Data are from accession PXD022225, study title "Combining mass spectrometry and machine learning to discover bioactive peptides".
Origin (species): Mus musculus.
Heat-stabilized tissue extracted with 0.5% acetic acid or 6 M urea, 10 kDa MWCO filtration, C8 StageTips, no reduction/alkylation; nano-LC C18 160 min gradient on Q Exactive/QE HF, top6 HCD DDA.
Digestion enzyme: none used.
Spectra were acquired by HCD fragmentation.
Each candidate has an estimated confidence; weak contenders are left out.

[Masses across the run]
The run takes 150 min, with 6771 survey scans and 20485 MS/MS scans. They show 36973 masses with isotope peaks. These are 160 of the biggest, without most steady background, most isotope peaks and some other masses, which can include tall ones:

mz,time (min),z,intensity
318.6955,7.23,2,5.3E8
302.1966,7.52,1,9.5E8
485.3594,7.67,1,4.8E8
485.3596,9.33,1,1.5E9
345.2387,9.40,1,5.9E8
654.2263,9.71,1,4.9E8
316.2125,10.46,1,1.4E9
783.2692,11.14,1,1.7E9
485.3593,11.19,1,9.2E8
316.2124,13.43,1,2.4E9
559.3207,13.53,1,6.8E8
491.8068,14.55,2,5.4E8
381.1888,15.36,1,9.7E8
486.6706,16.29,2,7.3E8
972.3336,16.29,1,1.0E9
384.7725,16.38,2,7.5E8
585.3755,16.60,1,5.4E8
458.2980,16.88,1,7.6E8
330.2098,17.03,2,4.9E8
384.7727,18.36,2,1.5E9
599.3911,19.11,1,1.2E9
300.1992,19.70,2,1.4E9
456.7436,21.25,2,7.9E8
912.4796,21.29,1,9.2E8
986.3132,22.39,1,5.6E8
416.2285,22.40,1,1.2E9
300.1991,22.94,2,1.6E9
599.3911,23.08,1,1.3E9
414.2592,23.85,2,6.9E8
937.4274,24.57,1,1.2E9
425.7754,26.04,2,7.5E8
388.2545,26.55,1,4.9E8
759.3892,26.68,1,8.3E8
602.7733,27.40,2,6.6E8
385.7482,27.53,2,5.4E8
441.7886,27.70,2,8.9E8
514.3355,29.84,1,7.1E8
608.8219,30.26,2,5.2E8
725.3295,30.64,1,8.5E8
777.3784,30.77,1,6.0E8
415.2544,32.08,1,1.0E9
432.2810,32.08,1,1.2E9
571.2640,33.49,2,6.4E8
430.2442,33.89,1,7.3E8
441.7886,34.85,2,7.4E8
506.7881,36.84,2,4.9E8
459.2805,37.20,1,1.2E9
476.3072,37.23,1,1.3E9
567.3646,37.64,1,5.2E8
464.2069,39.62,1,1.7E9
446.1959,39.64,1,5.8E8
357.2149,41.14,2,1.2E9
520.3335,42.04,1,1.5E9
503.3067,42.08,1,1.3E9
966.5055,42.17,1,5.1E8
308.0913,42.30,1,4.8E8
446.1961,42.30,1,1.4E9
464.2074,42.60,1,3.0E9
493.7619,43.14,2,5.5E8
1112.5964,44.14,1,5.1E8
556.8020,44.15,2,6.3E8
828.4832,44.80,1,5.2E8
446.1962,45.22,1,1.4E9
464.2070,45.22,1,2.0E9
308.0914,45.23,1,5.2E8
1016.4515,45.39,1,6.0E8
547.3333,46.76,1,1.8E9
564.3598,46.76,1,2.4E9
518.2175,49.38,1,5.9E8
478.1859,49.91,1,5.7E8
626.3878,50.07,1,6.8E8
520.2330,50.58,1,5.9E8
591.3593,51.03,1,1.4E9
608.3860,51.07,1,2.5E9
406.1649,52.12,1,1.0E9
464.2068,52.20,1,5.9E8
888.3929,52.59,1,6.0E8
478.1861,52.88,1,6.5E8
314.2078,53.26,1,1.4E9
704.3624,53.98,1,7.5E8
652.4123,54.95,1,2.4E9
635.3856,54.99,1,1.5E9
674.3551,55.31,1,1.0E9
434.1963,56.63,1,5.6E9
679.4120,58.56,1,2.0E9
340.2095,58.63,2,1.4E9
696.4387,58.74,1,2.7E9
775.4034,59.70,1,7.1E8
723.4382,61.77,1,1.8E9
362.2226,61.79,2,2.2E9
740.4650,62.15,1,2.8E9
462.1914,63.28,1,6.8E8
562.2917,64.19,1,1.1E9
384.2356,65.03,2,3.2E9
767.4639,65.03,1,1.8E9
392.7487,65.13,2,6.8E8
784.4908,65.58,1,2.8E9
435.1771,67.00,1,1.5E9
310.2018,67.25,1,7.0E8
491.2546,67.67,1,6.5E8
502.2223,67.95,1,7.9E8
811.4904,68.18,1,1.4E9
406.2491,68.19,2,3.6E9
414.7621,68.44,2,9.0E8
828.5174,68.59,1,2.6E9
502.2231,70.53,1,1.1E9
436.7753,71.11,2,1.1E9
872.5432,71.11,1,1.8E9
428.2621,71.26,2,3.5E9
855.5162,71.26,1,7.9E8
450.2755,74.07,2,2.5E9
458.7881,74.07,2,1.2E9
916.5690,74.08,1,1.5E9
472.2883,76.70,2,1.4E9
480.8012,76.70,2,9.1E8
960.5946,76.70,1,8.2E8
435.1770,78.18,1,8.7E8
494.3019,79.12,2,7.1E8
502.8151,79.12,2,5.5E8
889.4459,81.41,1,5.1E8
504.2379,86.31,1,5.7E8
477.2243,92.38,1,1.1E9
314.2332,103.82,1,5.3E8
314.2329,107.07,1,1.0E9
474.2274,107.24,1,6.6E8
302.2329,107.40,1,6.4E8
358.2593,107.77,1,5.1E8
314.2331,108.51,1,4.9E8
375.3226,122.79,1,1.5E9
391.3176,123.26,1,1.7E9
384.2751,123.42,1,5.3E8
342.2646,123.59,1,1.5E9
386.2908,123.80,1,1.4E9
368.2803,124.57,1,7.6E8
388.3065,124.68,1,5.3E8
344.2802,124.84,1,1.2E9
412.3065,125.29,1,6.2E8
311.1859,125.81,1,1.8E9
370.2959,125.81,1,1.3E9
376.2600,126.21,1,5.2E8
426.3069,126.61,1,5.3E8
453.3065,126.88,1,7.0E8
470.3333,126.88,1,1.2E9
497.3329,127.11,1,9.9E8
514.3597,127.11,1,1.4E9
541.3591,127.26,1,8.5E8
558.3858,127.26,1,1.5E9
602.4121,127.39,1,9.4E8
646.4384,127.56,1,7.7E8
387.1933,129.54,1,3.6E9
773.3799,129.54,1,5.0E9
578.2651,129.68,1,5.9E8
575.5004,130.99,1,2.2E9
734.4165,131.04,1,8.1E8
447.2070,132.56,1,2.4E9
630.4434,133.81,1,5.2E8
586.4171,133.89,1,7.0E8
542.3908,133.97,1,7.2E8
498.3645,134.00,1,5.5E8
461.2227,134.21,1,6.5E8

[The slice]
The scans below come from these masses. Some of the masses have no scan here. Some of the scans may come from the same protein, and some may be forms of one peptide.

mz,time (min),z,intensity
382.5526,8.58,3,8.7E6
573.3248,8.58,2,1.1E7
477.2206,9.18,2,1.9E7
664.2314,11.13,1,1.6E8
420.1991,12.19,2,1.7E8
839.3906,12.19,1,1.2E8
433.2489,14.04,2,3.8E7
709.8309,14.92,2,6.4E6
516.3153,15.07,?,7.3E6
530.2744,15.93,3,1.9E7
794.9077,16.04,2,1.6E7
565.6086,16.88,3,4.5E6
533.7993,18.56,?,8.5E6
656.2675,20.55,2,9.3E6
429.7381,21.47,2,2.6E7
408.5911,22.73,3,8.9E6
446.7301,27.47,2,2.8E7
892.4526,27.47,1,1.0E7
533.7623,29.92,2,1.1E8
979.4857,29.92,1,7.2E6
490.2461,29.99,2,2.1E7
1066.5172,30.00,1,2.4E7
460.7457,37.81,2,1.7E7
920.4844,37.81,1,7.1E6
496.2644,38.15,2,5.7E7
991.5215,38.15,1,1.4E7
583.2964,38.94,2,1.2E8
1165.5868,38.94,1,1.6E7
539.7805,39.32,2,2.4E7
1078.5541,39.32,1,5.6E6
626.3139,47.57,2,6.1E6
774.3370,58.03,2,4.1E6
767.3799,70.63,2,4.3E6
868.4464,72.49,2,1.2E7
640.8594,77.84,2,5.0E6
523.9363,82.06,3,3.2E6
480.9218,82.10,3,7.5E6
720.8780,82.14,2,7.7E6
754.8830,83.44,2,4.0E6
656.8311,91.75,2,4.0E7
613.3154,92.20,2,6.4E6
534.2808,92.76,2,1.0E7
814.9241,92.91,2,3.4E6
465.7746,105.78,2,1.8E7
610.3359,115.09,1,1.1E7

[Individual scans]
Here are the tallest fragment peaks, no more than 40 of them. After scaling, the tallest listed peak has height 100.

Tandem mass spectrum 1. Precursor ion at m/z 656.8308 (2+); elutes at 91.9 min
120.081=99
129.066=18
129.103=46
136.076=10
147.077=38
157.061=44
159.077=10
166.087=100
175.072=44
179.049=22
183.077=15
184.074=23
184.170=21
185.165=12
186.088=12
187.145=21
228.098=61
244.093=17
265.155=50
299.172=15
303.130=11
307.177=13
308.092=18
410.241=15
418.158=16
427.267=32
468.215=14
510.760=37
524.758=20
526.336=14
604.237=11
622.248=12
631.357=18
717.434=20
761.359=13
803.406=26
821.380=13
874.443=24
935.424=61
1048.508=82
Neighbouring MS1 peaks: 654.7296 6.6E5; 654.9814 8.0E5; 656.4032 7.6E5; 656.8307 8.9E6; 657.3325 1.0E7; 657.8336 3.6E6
Leading candidate: SSAGDGFKANLVF
P(correct): 99%
Source protein: Sterol carrier protein 2 (Scp2, P32020)
Fragment assignments:
166.087: y1
265.155: y2
175.072: b2
303.130: b4
418.158: b5
622.248: b7
821.380: b9
935.424: b10
468.215: b10++
1048.508: b11
524.758: b11++
157.061: b2-H2O
228.098: b3-H2O
604.237: b7-H2O
147.077: a2
129.066: internal AG
159.077: internal SA
186.088: internal AN
244.093: internal AGD
299.172: internal ANL
427.267: internal KANL
120.081: imm. F

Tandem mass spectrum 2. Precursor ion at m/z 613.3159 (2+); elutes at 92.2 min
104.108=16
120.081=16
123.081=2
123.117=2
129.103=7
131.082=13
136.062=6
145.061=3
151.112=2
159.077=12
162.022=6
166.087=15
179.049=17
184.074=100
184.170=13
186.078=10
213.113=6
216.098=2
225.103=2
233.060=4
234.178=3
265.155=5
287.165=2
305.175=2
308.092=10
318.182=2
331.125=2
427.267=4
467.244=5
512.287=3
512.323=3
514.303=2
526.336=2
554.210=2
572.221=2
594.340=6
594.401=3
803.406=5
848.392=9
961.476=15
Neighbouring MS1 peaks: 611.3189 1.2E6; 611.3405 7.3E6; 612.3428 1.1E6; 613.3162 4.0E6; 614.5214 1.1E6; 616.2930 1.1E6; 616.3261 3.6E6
Compared with scan 1, this peptide measures about 87.03 Da lighter. The peaks in common include scan 1's y1 and y2. Moved by the same mass: scan 1's b4 to 216.098 (b3 here), b5 to 331.125 (b4 here), b10 to 848.392 (b9 here), b11 to 961.476 (b10 here).
Leading candidate: SAGDGFKANLVF
P(correct): 99%
Source protein: Sterol carrier protein 2 (Scp2, P32020)
Fragment assignments:
166.087: y1
265.155: y2
159.077: b2
216.098: b3
331.125: b4
848.392: b9
961.476: b10
131.082: a2
427.267: internal KANL
120.081: imm. F

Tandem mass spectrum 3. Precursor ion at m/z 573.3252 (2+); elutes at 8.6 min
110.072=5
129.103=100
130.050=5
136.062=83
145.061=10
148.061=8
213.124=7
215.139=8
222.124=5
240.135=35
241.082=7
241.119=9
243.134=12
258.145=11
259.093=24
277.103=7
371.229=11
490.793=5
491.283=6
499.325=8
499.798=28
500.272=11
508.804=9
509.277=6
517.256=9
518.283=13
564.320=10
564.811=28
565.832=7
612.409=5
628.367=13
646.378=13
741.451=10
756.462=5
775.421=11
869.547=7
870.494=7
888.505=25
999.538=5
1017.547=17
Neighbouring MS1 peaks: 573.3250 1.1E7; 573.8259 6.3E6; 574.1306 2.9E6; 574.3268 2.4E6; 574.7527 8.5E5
Leading candidate: KEIEKKLEE
P(correct): 99%
Source protein: Sterol carrier protein 2 (Scp2, P32020)
Fragment assignments:
148.061: y1
277.103: y2
518.283: y4
646.378: y5
775.421: y6
888.505: y7
1017.547: y8
509.277: y8++
258.145: b2
371.229: b3
500.272: b4
628.367: b5
756.462: b6
869.547: b7
499.798: b8++
130.050: y1-H2O
259.093: y2-H2O
870.494: y7-H2O
999.538: y8-H2O
240.135: b2-H2O
241.119: b2-NH3
490.793: b8-H2O++
491.283: b8-NH3++
564.320: prec-H2O++
564.811: prec-NH3++
215.139: internal EI-CO
243.134: internal EI
499.325: internal IEKK

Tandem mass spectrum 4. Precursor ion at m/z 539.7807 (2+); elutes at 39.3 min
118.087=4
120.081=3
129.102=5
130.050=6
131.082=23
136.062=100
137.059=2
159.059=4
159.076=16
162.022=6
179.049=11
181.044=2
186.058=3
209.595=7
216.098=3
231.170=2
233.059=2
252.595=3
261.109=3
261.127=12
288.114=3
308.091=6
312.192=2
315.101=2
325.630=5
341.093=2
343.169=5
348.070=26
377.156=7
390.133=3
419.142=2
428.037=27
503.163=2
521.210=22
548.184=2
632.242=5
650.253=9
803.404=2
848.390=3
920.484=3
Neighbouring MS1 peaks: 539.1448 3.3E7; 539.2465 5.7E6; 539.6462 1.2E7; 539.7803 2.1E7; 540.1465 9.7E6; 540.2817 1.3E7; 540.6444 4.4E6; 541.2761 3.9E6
Relative to scan 2, this peptide measures about 147.07 Da lighter. The peaks in common include that scan's b2, b3 and b9. Moved by the same mass: that scan's y2 to 118.087 (y1 here).
Leading candidate: SAGDGFKANLV
P(correct): 90%
Source protein: Sterol carrier protein 2 (Scp2, P32020)
Fragment assignments:
118.087: y1
231.170: y2
920.484: y9
159.076: b2
216.098: b3
848.390: b9
131.082: a2
120.081: imm. F

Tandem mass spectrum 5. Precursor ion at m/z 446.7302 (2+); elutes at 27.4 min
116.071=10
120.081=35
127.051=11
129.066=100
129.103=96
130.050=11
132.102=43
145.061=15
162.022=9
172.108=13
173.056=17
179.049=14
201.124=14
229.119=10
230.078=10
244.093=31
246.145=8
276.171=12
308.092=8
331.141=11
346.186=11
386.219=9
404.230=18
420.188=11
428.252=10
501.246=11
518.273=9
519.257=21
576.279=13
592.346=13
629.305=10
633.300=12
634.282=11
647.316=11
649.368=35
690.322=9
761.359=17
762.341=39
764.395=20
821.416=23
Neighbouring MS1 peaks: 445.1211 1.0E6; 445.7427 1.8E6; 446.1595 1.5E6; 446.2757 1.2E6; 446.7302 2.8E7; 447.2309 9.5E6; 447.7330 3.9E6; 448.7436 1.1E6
Leading candidate: AGDGFKANL
P(correct): 99%
Source protein: Sterol carrier protein 2 (Scp2, P32020)
Fragment assignments:
132.102: y1
246.145: y2
592.346: y5
649.368: y6
764.395: y7
821.416: y8
129.066: b2
244.093: b3
576.279: b6
647.316: b7
761.359: b8
229.119: y2-NH3
428.252: y4-NH3
629.305: b7-H2O
145.061: internal GD-CO
173.056: internal GD
230.078: internal GDG
276.171: internal FK
404.230: internal GFKA
120.081: imm. F

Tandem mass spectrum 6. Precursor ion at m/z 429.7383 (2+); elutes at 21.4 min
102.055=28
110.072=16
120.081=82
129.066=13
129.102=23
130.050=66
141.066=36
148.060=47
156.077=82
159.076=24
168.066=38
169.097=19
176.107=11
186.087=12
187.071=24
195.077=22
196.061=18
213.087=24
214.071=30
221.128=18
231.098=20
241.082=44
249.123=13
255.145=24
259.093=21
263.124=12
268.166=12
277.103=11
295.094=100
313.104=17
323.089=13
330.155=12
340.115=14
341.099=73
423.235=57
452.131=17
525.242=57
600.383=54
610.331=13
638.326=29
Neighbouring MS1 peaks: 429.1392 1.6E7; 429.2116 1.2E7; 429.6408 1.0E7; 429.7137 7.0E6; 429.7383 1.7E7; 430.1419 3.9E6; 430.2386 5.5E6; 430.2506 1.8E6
Leading candidate: EEGARLLA
P(correct): 55%
Source protein: Translocon-associated protein subunit beta (Ssr2, Q9CPW5), if the peptide is right
Fragment assignments:
600.383: y6
259.093: b2
241.082: b2-H2O
525.242: b5-H2O
263.124: b5-H2O++
638.326: b6-H2O
102.055: a1
231.098: a2

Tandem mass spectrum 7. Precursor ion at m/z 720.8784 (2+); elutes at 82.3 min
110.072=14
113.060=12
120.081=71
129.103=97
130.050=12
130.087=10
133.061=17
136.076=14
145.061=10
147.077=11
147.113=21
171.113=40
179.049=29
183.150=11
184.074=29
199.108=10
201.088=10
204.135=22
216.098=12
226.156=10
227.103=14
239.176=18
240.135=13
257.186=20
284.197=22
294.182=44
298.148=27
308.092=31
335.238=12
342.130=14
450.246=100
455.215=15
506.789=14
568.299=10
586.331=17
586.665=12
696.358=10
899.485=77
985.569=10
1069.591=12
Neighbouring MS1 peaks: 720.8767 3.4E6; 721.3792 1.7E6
Leading candidate: SSAGDGFKANLVFK
P(correct): 60%
Source protein: Sterol carrier protein 2 (Scp2, P32020), if the peptide is right
Fragment assignments:
147.113: y1
294.182: y2
129.103: y1-H2O
130.087: y1-NH3
147.077: a2
120.081: imm. F

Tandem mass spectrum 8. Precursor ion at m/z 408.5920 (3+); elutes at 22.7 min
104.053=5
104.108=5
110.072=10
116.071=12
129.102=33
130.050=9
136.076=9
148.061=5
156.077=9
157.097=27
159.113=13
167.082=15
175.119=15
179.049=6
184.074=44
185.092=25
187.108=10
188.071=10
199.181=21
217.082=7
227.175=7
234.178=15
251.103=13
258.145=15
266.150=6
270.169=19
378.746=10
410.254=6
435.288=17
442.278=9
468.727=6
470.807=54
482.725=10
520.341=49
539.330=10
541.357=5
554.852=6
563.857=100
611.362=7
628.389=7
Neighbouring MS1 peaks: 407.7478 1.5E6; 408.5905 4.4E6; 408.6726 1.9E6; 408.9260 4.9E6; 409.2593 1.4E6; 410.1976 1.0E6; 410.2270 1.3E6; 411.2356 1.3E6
Leading candidate: PSVALKSPRLR
P(correct): 99%
Source protein: Sterol carrier protein 2 (Scp2, P32020)
Fragment assignments:
175.119: y1
541.357: y4
628.389: y5
378.746: y6++
435.288: y7++
470.807: y8++
520.341: y9++
563.857: y10++
185.092: b2
611.362: y5-NH3
554.852: y10-H2O++
167.082: b2-H2O
266.150: b3-H2O
157.097: a2
159.113: internal SV-CO
187.108: internal SV
258.145: internal SVA

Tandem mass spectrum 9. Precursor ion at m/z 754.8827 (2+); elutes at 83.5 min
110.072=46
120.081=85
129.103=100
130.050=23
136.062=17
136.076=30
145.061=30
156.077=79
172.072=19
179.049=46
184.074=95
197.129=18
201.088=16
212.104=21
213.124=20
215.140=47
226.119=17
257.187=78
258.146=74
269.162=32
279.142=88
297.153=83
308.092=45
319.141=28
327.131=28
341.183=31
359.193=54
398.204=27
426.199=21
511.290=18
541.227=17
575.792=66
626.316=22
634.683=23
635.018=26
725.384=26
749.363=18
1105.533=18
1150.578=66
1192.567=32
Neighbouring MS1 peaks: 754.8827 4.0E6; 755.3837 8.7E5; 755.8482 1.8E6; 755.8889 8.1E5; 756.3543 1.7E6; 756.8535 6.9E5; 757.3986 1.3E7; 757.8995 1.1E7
Leading candidate: SGLTPNDVDVIELH
P(correct): 99%
Source protein: Sterol carrier protein 2 (Scp2, P32020)
Fragment assignments:
156.077: y1
269.162: y2
398.204: y3
511.290: y4
725.384: y6
1150.578: y10
575.792: y10++
626.316: y11++
145.061: b2
258.146: b3
359.193: b4
341.183: b4-H2O
327.131: internal PND
426.199: internal PNDV
541.227: internal PNDVD
110.072: imm. H

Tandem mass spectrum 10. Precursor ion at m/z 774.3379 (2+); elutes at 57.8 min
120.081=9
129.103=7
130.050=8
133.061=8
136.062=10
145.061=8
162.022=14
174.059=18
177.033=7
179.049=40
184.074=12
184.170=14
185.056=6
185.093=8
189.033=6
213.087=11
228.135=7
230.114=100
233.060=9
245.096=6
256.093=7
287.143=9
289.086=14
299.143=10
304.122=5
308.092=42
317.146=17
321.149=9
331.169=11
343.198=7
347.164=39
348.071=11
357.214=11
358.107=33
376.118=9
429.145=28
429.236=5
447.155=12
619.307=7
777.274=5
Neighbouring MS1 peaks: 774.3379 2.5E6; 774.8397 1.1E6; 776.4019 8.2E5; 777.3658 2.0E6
Leading candidate: [Acetyl]-MDSASQDINLNSPN
P(correct): 99%
Source protein: Tumor protein D54 (Tpd52l2, Q9CYZ2)
Fragment assignments:
133.061: y1
230.114: y2
317.146: y3
174.059: b1
289.086: b2
376.118: b3
447.155: b4
777.274: b7
213.087: y2-NH3
358.107: b3-H2O
429.145: b4-H2O
185.093: internal SP
228.135: internal IN

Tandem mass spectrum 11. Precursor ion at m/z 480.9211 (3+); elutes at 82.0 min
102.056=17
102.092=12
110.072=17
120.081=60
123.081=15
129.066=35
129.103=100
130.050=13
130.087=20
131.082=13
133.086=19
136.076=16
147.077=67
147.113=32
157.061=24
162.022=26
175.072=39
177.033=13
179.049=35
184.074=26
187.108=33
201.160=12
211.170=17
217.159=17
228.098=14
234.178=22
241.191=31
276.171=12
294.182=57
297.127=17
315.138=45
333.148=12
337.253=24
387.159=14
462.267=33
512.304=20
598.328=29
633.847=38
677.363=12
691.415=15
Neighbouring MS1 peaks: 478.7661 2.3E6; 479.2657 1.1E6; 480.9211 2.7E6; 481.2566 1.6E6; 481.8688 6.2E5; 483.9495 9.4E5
Leading candidate: SSAGDGFKANLVFK
P(correct): 99%
Source protein: Sterol carrier protein 2 (Scp2, P32020)
Fragment assignments:
147.113: y1
294.182: y2
691.415: y6
512.304: y9++
598.328: y11++
633.847: y12++
677.363: y13++
175.072: b2
129.103: y1-H2O
130.087: y1-NH3
276.171: y2-H2O
157.061: b2-H2O
228.098: b3-H2O
147.077: a2
120.081: imm. F

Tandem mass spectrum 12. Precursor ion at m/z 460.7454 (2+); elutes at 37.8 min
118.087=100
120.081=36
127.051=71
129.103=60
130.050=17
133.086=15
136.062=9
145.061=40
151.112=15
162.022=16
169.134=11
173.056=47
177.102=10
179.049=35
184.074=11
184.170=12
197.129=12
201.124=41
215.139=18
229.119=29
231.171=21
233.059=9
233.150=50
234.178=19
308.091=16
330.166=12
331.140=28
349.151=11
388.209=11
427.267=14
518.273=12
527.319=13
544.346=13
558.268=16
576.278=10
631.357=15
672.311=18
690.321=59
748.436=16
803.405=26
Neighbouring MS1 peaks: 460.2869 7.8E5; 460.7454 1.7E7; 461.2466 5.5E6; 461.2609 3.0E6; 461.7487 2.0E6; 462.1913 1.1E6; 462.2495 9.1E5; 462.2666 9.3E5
Against scan 4, this peptide measures about 158.07 Da lighter. The peaks in common include scan 4's y1 and y2. Moved by the same mass: scan 4's b9 to 690.321 (b7 here).
Leading candidate: GDGFKANLV
P(correct): 99%
Source protein: Sterol carrier protein 2 (Scp2, P32020)
Fragment assignments:
118.087: y1
231.171: y2
544.346: y5
748.436: y7
173.056: b2
576.278: b6
690.321: b7
803.405: b8
527.319: y5-NH3
558.268: b6-H2O
672.311: b7-H2O
145.061: a2
427.267: internal KANL
120.081: imm. F

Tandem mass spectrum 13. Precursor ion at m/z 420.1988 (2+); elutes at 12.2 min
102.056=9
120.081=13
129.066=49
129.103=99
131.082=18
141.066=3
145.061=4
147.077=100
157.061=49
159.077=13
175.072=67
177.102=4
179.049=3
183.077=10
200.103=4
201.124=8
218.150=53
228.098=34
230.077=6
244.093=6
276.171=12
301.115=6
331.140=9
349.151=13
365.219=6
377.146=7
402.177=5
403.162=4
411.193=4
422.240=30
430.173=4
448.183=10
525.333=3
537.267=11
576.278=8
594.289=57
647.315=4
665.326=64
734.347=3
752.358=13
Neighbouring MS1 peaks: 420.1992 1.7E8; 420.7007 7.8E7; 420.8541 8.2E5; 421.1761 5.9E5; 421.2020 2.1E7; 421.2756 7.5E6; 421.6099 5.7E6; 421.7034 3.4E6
Leading candidate: SSAGDGFKA
P(correct): 99%
Source protein: Sterol carrier protein 2 (Scp2, P32020)
Fragment assignments:
218.150: y2
365.219: y3
422.240: y4
537.267: y5
594.289: y6
665.326: y7
752.358: y8
175.072: b2
201.124: y2-NH3
576.278: y6-H2O
647.315: y7-H2O
734.347: y8-H2O
157.061: b2-H2O
228.098: b3-H2O
147.077: a2
411.193: prec-H2O++
129.066: internal AG
131.082: internal SA-CO
141.066: internal SA-H2O
159.077: internal SA
230.077: internal GDG
244.093: internal AGD
276.171: internal FK
301.115: internal AGDG
377.146: internal GDGF
120.081: imm. F

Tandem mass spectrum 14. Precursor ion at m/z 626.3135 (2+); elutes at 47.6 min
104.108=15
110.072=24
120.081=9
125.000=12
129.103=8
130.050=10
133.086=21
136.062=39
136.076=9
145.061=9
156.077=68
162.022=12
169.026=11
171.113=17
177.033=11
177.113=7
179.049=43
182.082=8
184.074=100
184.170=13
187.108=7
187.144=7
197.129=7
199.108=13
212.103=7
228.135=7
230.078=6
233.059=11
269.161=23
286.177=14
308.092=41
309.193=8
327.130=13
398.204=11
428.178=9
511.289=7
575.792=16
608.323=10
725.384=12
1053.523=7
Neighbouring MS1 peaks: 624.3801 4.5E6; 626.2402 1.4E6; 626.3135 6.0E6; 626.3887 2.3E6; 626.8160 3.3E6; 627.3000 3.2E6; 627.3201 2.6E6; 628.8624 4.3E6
Compared with scan 9, this peptide measures about 257.14 Da lighter. Recurring here: that scan's y1, y2, y3, y4, y6 and y10++.
Leading candidate: TPNDVDVIELH
P(correct): 99%
Source protein: Sterol carrier protein 2 (Scp2, P32020)
Fragment assignments:
156.077: y1
269.161: y2
398.204: y3
511.289: y4
725.384: y6
1053.523: y9
575.792: y10++
199.108: b2
428.178: b4
171.113: a2
327.130: internal PND
110.072: imm. H

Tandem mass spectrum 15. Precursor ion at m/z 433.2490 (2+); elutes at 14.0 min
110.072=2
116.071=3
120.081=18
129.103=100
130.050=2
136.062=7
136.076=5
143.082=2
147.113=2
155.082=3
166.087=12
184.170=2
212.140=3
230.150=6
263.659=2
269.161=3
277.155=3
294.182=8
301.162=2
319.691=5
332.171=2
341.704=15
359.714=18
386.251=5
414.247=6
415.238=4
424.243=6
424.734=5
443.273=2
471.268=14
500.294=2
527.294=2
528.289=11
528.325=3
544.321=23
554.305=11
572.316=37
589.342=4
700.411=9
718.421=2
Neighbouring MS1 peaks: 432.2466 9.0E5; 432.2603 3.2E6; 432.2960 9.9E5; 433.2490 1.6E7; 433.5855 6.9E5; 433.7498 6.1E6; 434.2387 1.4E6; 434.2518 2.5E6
Leading candidate: RGSIGTKF
P(correct): 99%
Source protein: Sterol carrier protein 2 (Scp2, P32020)
Fragment assignments:
166.087: y1
294.182: y2
301.162: b3
414.247: b4
471.268: b5
572.316: b6
700.411: b7
277.155: y2-NH3
554.305: b6-H2O
341.704: b7-H2O++
386.251: a4
443.273: a5
544.321: a6
424.243: prec-H2O++
424.734: prec-NH3++
120.081: imm. F

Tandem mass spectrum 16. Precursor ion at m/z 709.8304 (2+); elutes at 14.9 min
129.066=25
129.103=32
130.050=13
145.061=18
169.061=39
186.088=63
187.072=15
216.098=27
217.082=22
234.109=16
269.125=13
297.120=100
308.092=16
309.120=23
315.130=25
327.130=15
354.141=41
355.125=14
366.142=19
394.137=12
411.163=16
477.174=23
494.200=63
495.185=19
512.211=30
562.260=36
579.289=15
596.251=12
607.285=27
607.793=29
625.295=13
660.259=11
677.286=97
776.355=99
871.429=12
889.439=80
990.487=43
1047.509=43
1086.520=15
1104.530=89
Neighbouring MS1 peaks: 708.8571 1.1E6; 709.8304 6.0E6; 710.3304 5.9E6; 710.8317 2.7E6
Leading candidate: EGQGGTLVDRGDNT
P(correct): 99%
Source protein: Sterol carrier protein 2 (Scp2, P32020)
Fragment assignments:
234.109: y2
562.260: y5
677.286: y6
776.355: y7
889.439: y8
990.487: y9
1047.509: y10
1104.530: y11
187.072: b2
315.130: b3
216.098: y2-H2O
217.082: y2-NH3
660.259: y6-NH3
871.429: y8-H2O
1086.520: y11-H2O
607.793: y12-H2O++
169.061: b2-H2O
297.120: b3-H2O
354.141: b4-H2O
355.125: b4-NH3
411.163: b5-H2O
512.211: b6-H2O
625.295: b7-H2O
186.088: internal GQ

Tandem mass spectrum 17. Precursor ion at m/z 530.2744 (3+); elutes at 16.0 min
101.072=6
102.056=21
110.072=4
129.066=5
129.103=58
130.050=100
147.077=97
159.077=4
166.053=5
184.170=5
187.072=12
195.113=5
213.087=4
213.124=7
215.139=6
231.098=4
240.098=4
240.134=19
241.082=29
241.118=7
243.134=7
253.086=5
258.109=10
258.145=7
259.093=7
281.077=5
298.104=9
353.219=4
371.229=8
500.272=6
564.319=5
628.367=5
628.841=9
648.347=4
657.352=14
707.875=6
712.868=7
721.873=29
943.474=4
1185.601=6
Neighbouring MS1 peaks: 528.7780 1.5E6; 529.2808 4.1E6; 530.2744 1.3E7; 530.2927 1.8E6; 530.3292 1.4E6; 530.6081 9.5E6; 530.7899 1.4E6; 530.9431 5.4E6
Against scan 3, the neutral mass is about 443.17 Da heavier. Shared peaks include scan 3's b2, b3, b4 and b5.
Leading candidate: KEIEKKLEEEGEQ
P(correct): 99%
Source protein: Sterol carrier protein 2 (Scp2, P32020)
Fragment assignments:
147.077: y1
258.145: b2
371.229: b3
500.272: b4
628.367: b5
564.319: b9++
628.841: b10++
657.352: b11++
721.873: b12++
129.066: y1-H2O
130.050: y1-NH3
258.109: y2-H2O
259.093: y2-NH3
240.134: b2-H2O
241.118: b2-NH3
353.219: b3-H2O
648.347: b11-H2O++
712.868: b12-H2O++
159.077: internal EG-CO
187.072: internal EG
215.139: internal EI-CO
243.134: internal EI
101.072: imm. Q
102.056: imm. E

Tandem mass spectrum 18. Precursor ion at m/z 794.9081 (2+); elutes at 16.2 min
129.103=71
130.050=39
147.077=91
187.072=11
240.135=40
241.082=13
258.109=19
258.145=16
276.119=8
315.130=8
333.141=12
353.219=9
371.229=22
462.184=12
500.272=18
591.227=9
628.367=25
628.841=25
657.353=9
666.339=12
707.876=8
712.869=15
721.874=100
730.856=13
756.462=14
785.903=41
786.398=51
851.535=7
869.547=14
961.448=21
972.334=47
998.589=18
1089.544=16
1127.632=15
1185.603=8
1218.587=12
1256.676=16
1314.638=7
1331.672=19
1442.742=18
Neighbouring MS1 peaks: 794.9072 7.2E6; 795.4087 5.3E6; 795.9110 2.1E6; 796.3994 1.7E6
The same neutral mass as scan 17, at another charge and at about the same time. Shared peaks include scan 17's b2, b3, b4, b5, b10++, b11++, b12++ and y1.
Leading candidate: KEIEKKLEEEGEQ
P(correct): 99%
Source protein: Sterol carrier protein 2 (Scp2, P32020)
Fragment assignments:
147.077: y1
276.119: y2
333.141: y3
462.184: y4
591.227: y5
961.448: y8
1089.544: y9
1218.587: y10
1331.672: y11
666.339: y11++
730.856: y12++
258.145: b2
371.229: b3
500.272: b4
628.367: b5
756.462: b6
869.547: b7
998.589: b8
1127.632: b9
1256.676: b10
628.841: b10++
657.353: b11++
1442.742: b12
721.874: b12++
130.050: y1-NH3
258.109: y2-H2O
315.130: y3-H2O
1314.638: y11-NH3
240.135: b2-H2O
353.219: b3-H2O
851.535: b7-H2O
712.869: b12-H2O++
785.903: prec-H2O++
786.398: prec-NH3++
187.072: internal EG

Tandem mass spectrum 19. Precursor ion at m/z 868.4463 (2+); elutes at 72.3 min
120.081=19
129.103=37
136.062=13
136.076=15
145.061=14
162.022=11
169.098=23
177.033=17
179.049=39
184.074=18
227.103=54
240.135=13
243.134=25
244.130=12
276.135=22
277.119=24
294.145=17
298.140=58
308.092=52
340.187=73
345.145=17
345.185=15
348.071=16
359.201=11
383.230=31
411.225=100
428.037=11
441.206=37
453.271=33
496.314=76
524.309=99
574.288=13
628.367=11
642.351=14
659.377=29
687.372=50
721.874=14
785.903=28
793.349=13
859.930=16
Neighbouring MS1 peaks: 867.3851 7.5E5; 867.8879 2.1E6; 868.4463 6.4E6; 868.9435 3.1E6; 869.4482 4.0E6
Against scan 18, the neutral mass is about 147.08 Da heavier. Recurring here: scan 18's b5 and b12++. Shifted by that mass: scan 18's y1 to 294.145 (y2 here).
Leading candidate: KEIEKKLEEEGEQF
P(correct): 60%
Source protein: Sterol carrier protein 2 (Scp2, P32020), if the peptide is right
Fragment assignments:
294.145: y2
628.367: b5
721.874: b12++
785.903: b13++
276.135: y2-H2O
277.119: y2-NH3
240.135: b2-H2O
859.930: prec-NH3++
120.081: imm. F

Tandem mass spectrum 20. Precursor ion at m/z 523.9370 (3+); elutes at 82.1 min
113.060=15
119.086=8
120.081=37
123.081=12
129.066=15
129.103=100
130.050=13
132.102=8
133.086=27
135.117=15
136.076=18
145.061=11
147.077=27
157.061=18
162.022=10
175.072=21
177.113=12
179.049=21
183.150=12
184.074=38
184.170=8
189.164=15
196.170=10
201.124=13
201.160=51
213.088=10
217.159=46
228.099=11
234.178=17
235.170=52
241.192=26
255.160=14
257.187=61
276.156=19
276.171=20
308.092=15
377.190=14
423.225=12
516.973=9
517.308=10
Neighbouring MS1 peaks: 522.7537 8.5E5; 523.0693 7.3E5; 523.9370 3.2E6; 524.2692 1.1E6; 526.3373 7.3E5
Against scan 11, this peptide measures about 129.05 Da heavier. Shared peaks include that scan's b2. Shifted by that mass: scan 11's y1 to 276.156 (y2 here), y2 to 423.225 (y3 here).
Leading candidate: SSAGDGFKANLVFKE
P(correct): 60%
Source protein: Sterol carrier protein 2 (Scp2, P32020), if the peptide is right
Fragment assignments:
276.156: y2
423.225: y3
175.072: b2
130.050: y1-H2O
157.061: b2-H2O
228.099: b3-H2O
147.077: a2
120.081: imm. F

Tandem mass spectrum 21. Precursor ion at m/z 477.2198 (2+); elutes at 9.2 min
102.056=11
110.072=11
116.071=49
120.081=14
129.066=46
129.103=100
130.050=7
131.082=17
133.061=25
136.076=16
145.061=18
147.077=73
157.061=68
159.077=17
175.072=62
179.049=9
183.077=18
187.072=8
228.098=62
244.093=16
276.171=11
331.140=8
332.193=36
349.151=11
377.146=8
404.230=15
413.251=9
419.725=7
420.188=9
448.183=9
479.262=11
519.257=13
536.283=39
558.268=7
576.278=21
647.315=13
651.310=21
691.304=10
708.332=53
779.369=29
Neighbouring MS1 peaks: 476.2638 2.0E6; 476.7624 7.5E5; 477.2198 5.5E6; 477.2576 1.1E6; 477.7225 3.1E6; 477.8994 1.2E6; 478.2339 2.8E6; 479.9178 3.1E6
Compared with scan 13, the neutral mass is about 114.04 Da heavier. Recurring here: that scan's b2. Shifted by that mass: scan 13's y2 to 332.193 (y3 here), y3 to 479.262 (y4 here), y4 to 536.283 (y5 here), y5 to 651.310 (y6 here), y6 to 708.332 (y7 here).
Leading candidate: SSAGDGFKAN
P(correct): 99%
Source protein: Sterol carrier protein 2 (Scp2, P32020)
Fragment assignments:
133.061: y1
332.193: y3
479.262: y4
536.283: y5
651.310: y6
708.332: y7
779.369: y8
175.072: b2
187.072: y2-NH3
519.257: y5-NH3
691.304: y7-NH3
157.061: b2-H2O
228.098: b3-H2O
147.077: a2
129.066: internal AG
131.082: internal SA-CO
159.077: internal SA
244.093: internal AGD
276.171: internal FK
377.146: internal GDGF
404.230: internal GFKA
120.081: imm. F

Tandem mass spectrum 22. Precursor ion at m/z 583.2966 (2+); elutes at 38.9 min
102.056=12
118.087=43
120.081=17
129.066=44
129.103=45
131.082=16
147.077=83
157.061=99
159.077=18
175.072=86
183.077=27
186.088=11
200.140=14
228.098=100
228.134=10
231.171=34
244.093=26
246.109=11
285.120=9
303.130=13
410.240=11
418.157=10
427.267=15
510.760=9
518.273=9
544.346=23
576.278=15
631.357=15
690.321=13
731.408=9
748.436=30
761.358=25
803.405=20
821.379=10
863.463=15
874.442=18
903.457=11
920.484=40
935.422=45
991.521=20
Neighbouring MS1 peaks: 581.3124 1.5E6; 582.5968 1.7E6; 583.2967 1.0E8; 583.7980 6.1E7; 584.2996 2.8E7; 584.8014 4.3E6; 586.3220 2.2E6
Relative to scan 4, the neutral mass is about 87.03 Da heavier. The peaks in common include scan 4's y1, y2 and y9. Moved by the same mass: that scan's b2 to 246.109 (b3 here), b3 to 303.130 (b4 here), b9 to 935.422 (b10 here).
Leading candidate: SSAGDGFKANLV
P(correct): 99%
Source protein: Sterol carrier protein 2 (Scp2, P32020)
Fragment assignments:
118.087: y1
231.171: y2
544.346: y5
748.436: y7
863.463: y8
920.484: y9
991.521: y10
175.072: b2
246.109: b3
303.130: b4
418.157: b5
821.379: b9
935.422: b10
731.408: y7-NH3
903.457: y9-NH3
157.061: b2-H2O
228.098: b3-H2O
285.120: b4-H2O
147.077: a2
129.066: internal AG
131.082: internal SA-CO
159.077: internal SA
186.088: internal AN
200.140: internal KA
228.134: internal NL
244.093: internal AGD
427.267: internal KANL
120.081: imm. F

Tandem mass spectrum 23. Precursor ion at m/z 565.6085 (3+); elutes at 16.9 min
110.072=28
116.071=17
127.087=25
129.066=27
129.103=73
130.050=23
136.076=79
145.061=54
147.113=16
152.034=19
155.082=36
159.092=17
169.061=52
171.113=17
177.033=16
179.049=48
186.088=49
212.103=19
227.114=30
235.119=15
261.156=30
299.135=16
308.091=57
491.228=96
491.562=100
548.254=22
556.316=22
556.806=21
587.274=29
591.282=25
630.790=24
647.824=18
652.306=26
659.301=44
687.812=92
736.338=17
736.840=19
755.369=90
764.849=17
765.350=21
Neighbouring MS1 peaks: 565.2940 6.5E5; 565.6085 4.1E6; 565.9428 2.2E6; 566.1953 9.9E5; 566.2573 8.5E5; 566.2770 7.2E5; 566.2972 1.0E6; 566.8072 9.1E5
Leading candidate: GQGGTLVDRGDNTYGGK
P(correct): 90%
Source protein: Sterol carrier protein 2 (Scp2, P32020)
Fragment assignments:
147.113: y1
261.156: y3
591.282: y11++
647.824: y12++
755.369: y15++
186.088: b2
129.103: y1-H2O
169.061: b2-NH3
136.076: imm. Y

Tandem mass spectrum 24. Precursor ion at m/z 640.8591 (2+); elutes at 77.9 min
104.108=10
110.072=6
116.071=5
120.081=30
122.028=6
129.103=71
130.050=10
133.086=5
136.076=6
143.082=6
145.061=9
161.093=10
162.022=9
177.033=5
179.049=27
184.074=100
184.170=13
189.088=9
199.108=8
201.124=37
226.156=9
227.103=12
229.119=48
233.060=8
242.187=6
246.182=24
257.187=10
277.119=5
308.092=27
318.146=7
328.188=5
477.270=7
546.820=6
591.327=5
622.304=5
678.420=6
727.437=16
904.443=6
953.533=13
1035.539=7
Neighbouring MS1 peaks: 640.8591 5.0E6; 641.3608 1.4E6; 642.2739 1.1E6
Leading candidate: STFEEKSIIKV
P(correct): 60%
Source protein: Sterol carrier protein 2 (Scp2, P32020), if the peptide is right
Fragment assignments:
246.182: y2
546.820: y9++
189.088: b2
1035.539: b9
318.146: b3-H2O
904.443: b8-H2O
161.093: a2
120.081: imm. F

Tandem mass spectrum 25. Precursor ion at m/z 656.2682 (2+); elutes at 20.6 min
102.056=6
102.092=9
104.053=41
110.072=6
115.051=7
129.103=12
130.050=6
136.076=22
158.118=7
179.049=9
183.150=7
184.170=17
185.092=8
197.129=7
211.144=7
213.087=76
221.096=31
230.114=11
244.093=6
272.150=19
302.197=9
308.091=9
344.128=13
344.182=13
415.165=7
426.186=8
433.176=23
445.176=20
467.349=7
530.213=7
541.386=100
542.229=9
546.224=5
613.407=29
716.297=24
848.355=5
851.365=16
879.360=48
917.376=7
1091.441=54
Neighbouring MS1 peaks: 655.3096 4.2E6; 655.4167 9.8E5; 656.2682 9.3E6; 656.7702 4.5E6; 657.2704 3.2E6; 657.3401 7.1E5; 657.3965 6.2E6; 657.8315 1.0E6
Leading candidate: GGENSRDYPDMA
P(correct): 99%
Source protein: Sterol carrier protein 2 (Scp2, P32020)
Fragment assignments:
221.096: y2
433.176: y4
115.051: b2
244.093: b3
716.297: b7
879.360: b8
1091.441: b10
546.224: b10++
415.165: y4-H2O
851.365: a8
344.128: internal PDM
102.056: imm. E
104.053: imm. M
136.076: imm. Y

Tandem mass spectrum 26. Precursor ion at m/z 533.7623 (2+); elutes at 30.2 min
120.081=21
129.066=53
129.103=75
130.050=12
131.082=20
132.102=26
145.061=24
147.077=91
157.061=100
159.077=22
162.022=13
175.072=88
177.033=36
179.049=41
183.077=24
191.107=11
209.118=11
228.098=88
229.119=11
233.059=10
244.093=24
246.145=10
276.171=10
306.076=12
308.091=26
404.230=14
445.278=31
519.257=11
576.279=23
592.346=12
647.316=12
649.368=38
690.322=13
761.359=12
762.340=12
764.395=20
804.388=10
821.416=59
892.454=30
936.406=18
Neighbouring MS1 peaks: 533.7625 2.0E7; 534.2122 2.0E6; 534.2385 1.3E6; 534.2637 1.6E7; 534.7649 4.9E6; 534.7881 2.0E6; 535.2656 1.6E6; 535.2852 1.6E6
Against scan 22, this peptide measures about 99.07 Da lighter. The peaks in common include that scan's b2. Shifted by that mass: scan 22's y2 to 132.102 (y1 here), y5 to 445.278 (y4 here), y7 to 649.368 (y6 here), y8 to 764.395 (y7 here), y9 to 821.416 (y8 here).
Leading candidate: SSAGDGFKANL
P(correct): 99%
Source protein: Sterol carrier protein 2 (Scp2, P32020)
Fragment assignments:
132.102: y1
246.145: y2
445.278: y4
592.346: y5
649.368: y6
764.395: y7
821.416: y8
892.454: y9
175.072: b2
229.119: y2-NH3
804.388: y8-NH3
157.061: b2-H2O
228.098: b3-H2O
147.077: a2
129.066: internal AG
131.082: internal SA-CO
159.077: internal SA
244.093: internal AGD
276.171: internal FK
404.230: internal GFKA
120.081: imm. F

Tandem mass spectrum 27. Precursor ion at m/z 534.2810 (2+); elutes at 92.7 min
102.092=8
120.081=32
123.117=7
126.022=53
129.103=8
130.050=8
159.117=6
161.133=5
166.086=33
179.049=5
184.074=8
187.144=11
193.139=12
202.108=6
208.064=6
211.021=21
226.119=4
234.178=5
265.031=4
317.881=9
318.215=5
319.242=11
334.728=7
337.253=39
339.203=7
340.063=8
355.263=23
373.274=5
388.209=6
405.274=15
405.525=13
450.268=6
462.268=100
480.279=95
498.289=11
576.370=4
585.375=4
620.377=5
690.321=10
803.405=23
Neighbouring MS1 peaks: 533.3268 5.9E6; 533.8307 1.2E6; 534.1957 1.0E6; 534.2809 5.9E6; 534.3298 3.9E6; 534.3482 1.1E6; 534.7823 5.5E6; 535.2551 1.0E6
Against scan 2, this peptide measures about 158.07 Da lighter. Recurring here: that scan's y1. Shifted by that mass: that scan's b9 to 690.321 (b7 here), b10 to 803.405 (b8 here).
Leading candidate: GDGFKANLVF
P(correct): 90%
Source protein: Sterol carrier protein 2 (Scp2, P32020)
Fragment assignments:
166.086: y1
690.321: b7
803.405: b8
120.081: imm. F

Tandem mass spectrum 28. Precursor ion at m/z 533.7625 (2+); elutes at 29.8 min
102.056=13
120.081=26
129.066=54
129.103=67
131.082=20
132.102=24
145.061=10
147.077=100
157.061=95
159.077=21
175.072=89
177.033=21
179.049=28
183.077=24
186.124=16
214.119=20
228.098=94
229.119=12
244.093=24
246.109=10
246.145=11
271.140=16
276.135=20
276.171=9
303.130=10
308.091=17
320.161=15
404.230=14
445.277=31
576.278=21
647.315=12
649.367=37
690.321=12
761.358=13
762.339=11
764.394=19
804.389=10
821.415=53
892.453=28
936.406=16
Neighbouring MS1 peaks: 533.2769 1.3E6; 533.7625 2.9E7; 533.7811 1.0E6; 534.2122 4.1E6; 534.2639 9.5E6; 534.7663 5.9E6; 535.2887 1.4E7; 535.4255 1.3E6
The same precursor as scan 26 and at about the same time. Recurring here: that scan's b2, y1, y2, y4, y6, y7, y8 and y9.
Leading candidate: SSAGDGFKANL
P(correct): 99%
Source protein: Sterol carrier protein 2 (Scp2, P32020)
Fragment assignments:
132.102: y1
246.145: y2
445.277: y4
649.367: y6
764.394: y7
821.415: y8
892.453: y9
175.072: b2
246.109: b3
303.130: b4
229.119: y2-NH3
804.389: y8-NH3
157.061: b2-H2O
228.098: b3-H2O
147.077: a2
129.066: internal AG
131.082: internal SA-CO
159.077: internal SA
244.093: internal AGD
276.171: internal FK
404.230: internal GFKA
120.081: imm. F

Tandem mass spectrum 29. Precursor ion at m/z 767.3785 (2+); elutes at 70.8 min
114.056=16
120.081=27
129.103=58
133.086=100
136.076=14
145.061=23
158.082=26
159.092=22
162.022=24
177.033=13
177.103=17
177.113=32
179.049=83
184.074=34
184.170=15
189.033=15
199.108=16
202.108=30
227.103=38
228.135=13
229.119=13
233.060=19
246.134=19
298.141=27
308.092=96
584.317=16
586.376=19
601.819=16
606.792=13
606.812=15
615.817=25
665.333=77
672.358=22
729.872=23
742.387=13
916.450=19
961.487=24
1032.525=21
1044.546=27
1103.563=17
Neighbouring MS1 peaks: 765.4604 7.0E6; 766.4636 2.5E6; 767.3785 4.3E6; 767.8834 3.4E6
Leading candidate: GFPEAASSFRTHQV
P(correct): 90%
Source protein: Sterol carrier protein 2 (Scp2, P32020)
Fragment assignments:
961.487: y8
1032.525: y9
1103.563: y10
665.333: y12++
228.135: y2-H2O
229.119: y2-NH3
729.872: y13-H2O++
177.103: a2
120.081: imm. F

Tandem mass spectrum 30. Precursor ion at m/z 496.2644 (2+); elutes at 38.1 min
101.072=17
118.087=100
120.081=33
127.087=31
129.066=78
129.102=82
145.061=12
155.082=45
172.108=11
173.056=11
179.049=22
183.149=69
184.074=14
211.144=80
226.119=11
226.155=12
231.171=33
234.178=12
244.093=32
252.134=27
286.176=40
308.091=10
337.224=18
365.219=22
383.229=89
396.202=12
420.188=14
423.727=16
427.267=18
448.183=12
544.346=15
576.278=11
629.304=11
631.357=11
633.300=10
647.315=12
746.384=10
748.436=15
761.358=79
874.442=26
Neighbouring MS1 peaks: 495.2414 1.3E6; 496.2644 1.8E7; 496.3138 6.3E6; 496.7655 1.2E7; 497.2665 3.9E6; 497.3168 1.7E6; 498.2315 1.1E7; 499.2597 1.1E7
Compared with scan 12, this peptide measures about 71.04 Da heavier. The peaks in common include scan 12's y1, y2, y5 and y7. Shifted by that mass: scan 12's b2 to 244.093 (b3 here), b6 to 647.315 (b7 here), b7 to 761.358 (b8 here), b8 to 874.442 (b9 here).
Leading candidate: AGDGFKANLV
P(correct): 99%
Source protein: Sterol carrier protein 2 (Scp2, P32020)
Fragment assignments:
118.087: y1
231.171: y2
544.346: y5
748.436: y7
129.066: b2
244.093: b3
448.183: b5
576.278: b6
647.315: b7
761.358: b8
874.442: b9
629.304: b7-H2O
101.072: a2
420.188: a5
145.061: internal GD-CO
173.056: internal GD
427.267: internal KANL
120.081: imm. F

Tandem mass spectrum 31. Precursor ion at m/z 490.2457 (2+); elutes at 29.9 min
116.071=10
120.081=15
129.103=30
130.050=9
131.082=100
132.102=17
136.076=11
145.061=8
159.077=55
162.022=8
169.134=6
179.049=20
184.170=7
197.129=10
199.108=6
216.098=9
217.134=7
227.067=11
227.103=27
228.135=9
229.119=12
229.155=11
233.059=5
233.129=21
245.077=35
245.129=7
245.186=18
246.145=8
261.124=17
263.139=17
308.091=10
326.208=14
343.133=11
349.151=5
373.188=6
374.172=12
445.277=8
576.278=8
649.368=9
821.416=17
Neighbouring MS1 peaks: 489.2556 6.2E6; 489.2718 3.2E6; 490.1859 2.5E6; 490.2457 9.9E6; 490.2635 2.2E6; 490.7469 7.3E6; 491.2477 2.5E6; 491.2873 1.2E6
Against scan 5, this peptide measures about 87.03 Da heavier. Recurring here: that scan's y1, y2, y6 and y8. Moved by the same mass: scan 5's b2 to 216.098 (b3 here).
Leading candidate: SAGDGFKANL
P(correct): 99%
Source protein: Sterol carrier protein 2 (Scp2, P32020)
Fragment assignments:
132.102: y1
246.145: y2
445.277: y4
649.368: y6
821.416: y8
159.077: b2
216.098: b3
228.135: y2-H2O
229.119: y2-NH3
131.082: a2
120.081: imm. F

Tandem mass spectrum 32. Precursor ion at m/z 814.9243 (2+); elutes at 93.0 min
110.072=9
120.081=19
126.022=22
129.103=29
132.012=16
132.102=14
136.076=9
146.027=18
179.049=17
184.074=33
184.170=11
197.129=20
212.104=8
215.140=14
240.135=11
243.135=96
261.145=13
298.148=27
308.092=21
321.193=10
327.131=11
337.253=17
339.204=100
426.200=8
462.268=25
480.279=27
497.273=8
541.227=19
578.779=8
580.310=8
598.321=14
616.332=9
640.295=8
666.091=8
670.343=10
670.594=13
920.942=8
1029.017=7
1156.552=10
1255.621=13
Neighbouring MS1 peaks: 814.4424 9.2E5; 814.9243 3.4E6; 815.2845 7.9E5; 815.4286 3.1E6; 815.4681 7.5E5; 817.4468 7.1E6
Leading candidate: EKSGLTPNDVDVIEL
P(correct): 90%
Source protein: Sterol carrier protein 2 (Scp2, P32020)
Fragment assignments:
132.102: y1
261.145: y2
616.332: b6
1156.552: b11
578.779: b11++
1255.621: b12
243.135: y2-H2O
240.135: b2-H2O
497.273: b5-H2O
598.321: b6-H2O
327.131: internal PND
426.200: internal PNDV
541.227: internal PNDVD
640.295: internal PNDVDV

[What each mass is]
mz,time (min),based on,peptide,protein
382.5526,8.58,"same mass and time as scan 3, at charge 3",KEIEKKLEE,Scp2
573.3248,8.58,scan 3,KEIEKKLEE,Scp2
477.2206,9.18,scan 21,SSAGDGFKAN,Scp2
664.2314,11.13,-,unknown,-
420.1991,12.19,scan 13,SSAGDGFKA,Scp2
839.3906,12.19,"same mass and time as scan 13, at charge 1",SSAGDGFKA,Scp2
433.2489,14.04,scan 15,RGSIGTKF,Scp2
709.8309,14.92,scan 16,EGQGGTLVDRGDNT,Scp2
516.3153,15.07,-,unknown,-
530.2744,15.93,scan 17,KEIEKKLEEEGEQ,Scp2
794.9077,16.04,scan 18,KEIEKKLEEEGEQ,Scp2
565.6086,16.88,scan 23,GQGGTLVDRGDNTYGGK,Scp2
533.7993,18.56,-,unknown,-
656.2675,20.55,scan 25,GGENSRDYPDMA,Scp2
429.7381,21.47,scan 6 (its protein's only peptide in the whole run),EEGARLLA (uncertain),"Ssr2, if the peptide is right (rests on one peptide)"
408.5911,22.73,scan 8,PSVALKSPRLR,Scp2
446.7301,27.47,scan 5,AGDGFKANL,Scp2
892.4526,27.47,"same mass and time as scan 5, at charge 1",AGDGFKANL,Scp2
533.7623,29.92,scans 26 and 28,SSAGDGFKANL,Scp2
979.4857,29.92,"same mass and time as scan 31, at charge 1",SAGDGFKANL,Scp2
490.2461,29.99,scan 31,SAGDGFKANL,Scp2
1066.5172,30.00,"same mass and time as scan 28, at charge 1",SSAGDGFKANL,Scp2
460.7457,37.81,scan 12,GDGFKANLV,Scp2
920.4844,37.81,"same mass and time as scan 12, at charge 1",GDGFKANLV,Scp2
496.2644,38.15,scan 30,AGDGFKANLV,Scp2
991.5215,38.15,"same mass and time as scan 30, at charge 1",AGDGFKANLV,Scp2
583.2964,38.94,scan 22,SSAGDGFKANLV,Scp2
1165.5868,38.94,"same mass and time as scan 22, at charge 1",SSAGDGFKANLV,Scp2
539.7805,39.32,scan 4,SAGDGFKANLV,Scp2
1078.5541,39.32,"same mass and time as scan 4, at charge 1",SAGDGFKANLV,Scp2
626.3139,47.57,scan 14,TPNDVDVIELH,Scp2
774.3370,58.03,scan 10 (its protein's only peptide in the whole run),[Acetyl]-MDSASQDINLNSPN,Tpd52l2 (rests on one peptide)
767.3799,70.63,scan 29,GFPEAASSFRTHQV,Scp2
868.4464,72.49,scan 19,KEIEKKLEEEGEQF (uncertain),"Scp2, if the peptide is right"
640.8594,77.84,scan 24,STFEEKSIIKV (uncertain),"Scp2, if the peptide is right"
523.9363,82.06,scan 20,SSAGDGFKANLVFKE (uncertain),"Scp2, if the peptide is right"
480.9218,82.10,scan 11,SSAGDGFKANLVFK,Scp2
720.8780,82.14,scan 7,SSAGDGFKANLVFK (uncertain),"Scp2, if the peptide is right"
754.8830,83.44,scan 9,SGLTPNDVDVIELH,Scp2
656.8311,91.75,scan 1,SSAGDGFKANLVF,Scp2
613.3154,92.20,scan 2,SAGDGFKANLVF,Scp2
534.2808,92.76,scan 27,GDGFKANLVF,Scp2
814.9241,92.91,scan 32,EKSGLTPNDVDVIEL,Scp2
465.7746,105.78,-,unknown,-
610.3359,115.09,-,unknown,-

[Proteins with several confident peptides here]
- Scans 1, 2, 3, 4, 5, 8, 9, 11, 12, 13, 14, 15, 16, 17, 18, 21, 22, 23, 25, 26, 27, 28, 29, 30, 31 and 32: 24 peptides of Sterol carrier protein 2 (Scp2, P32020). These scans cover residues 2-12, 28-39, 126-133, 290-305, 324-341, 406-419 and 425-450 of its 547 residues. Scans 7, 19, 20 and 24 may belong here too.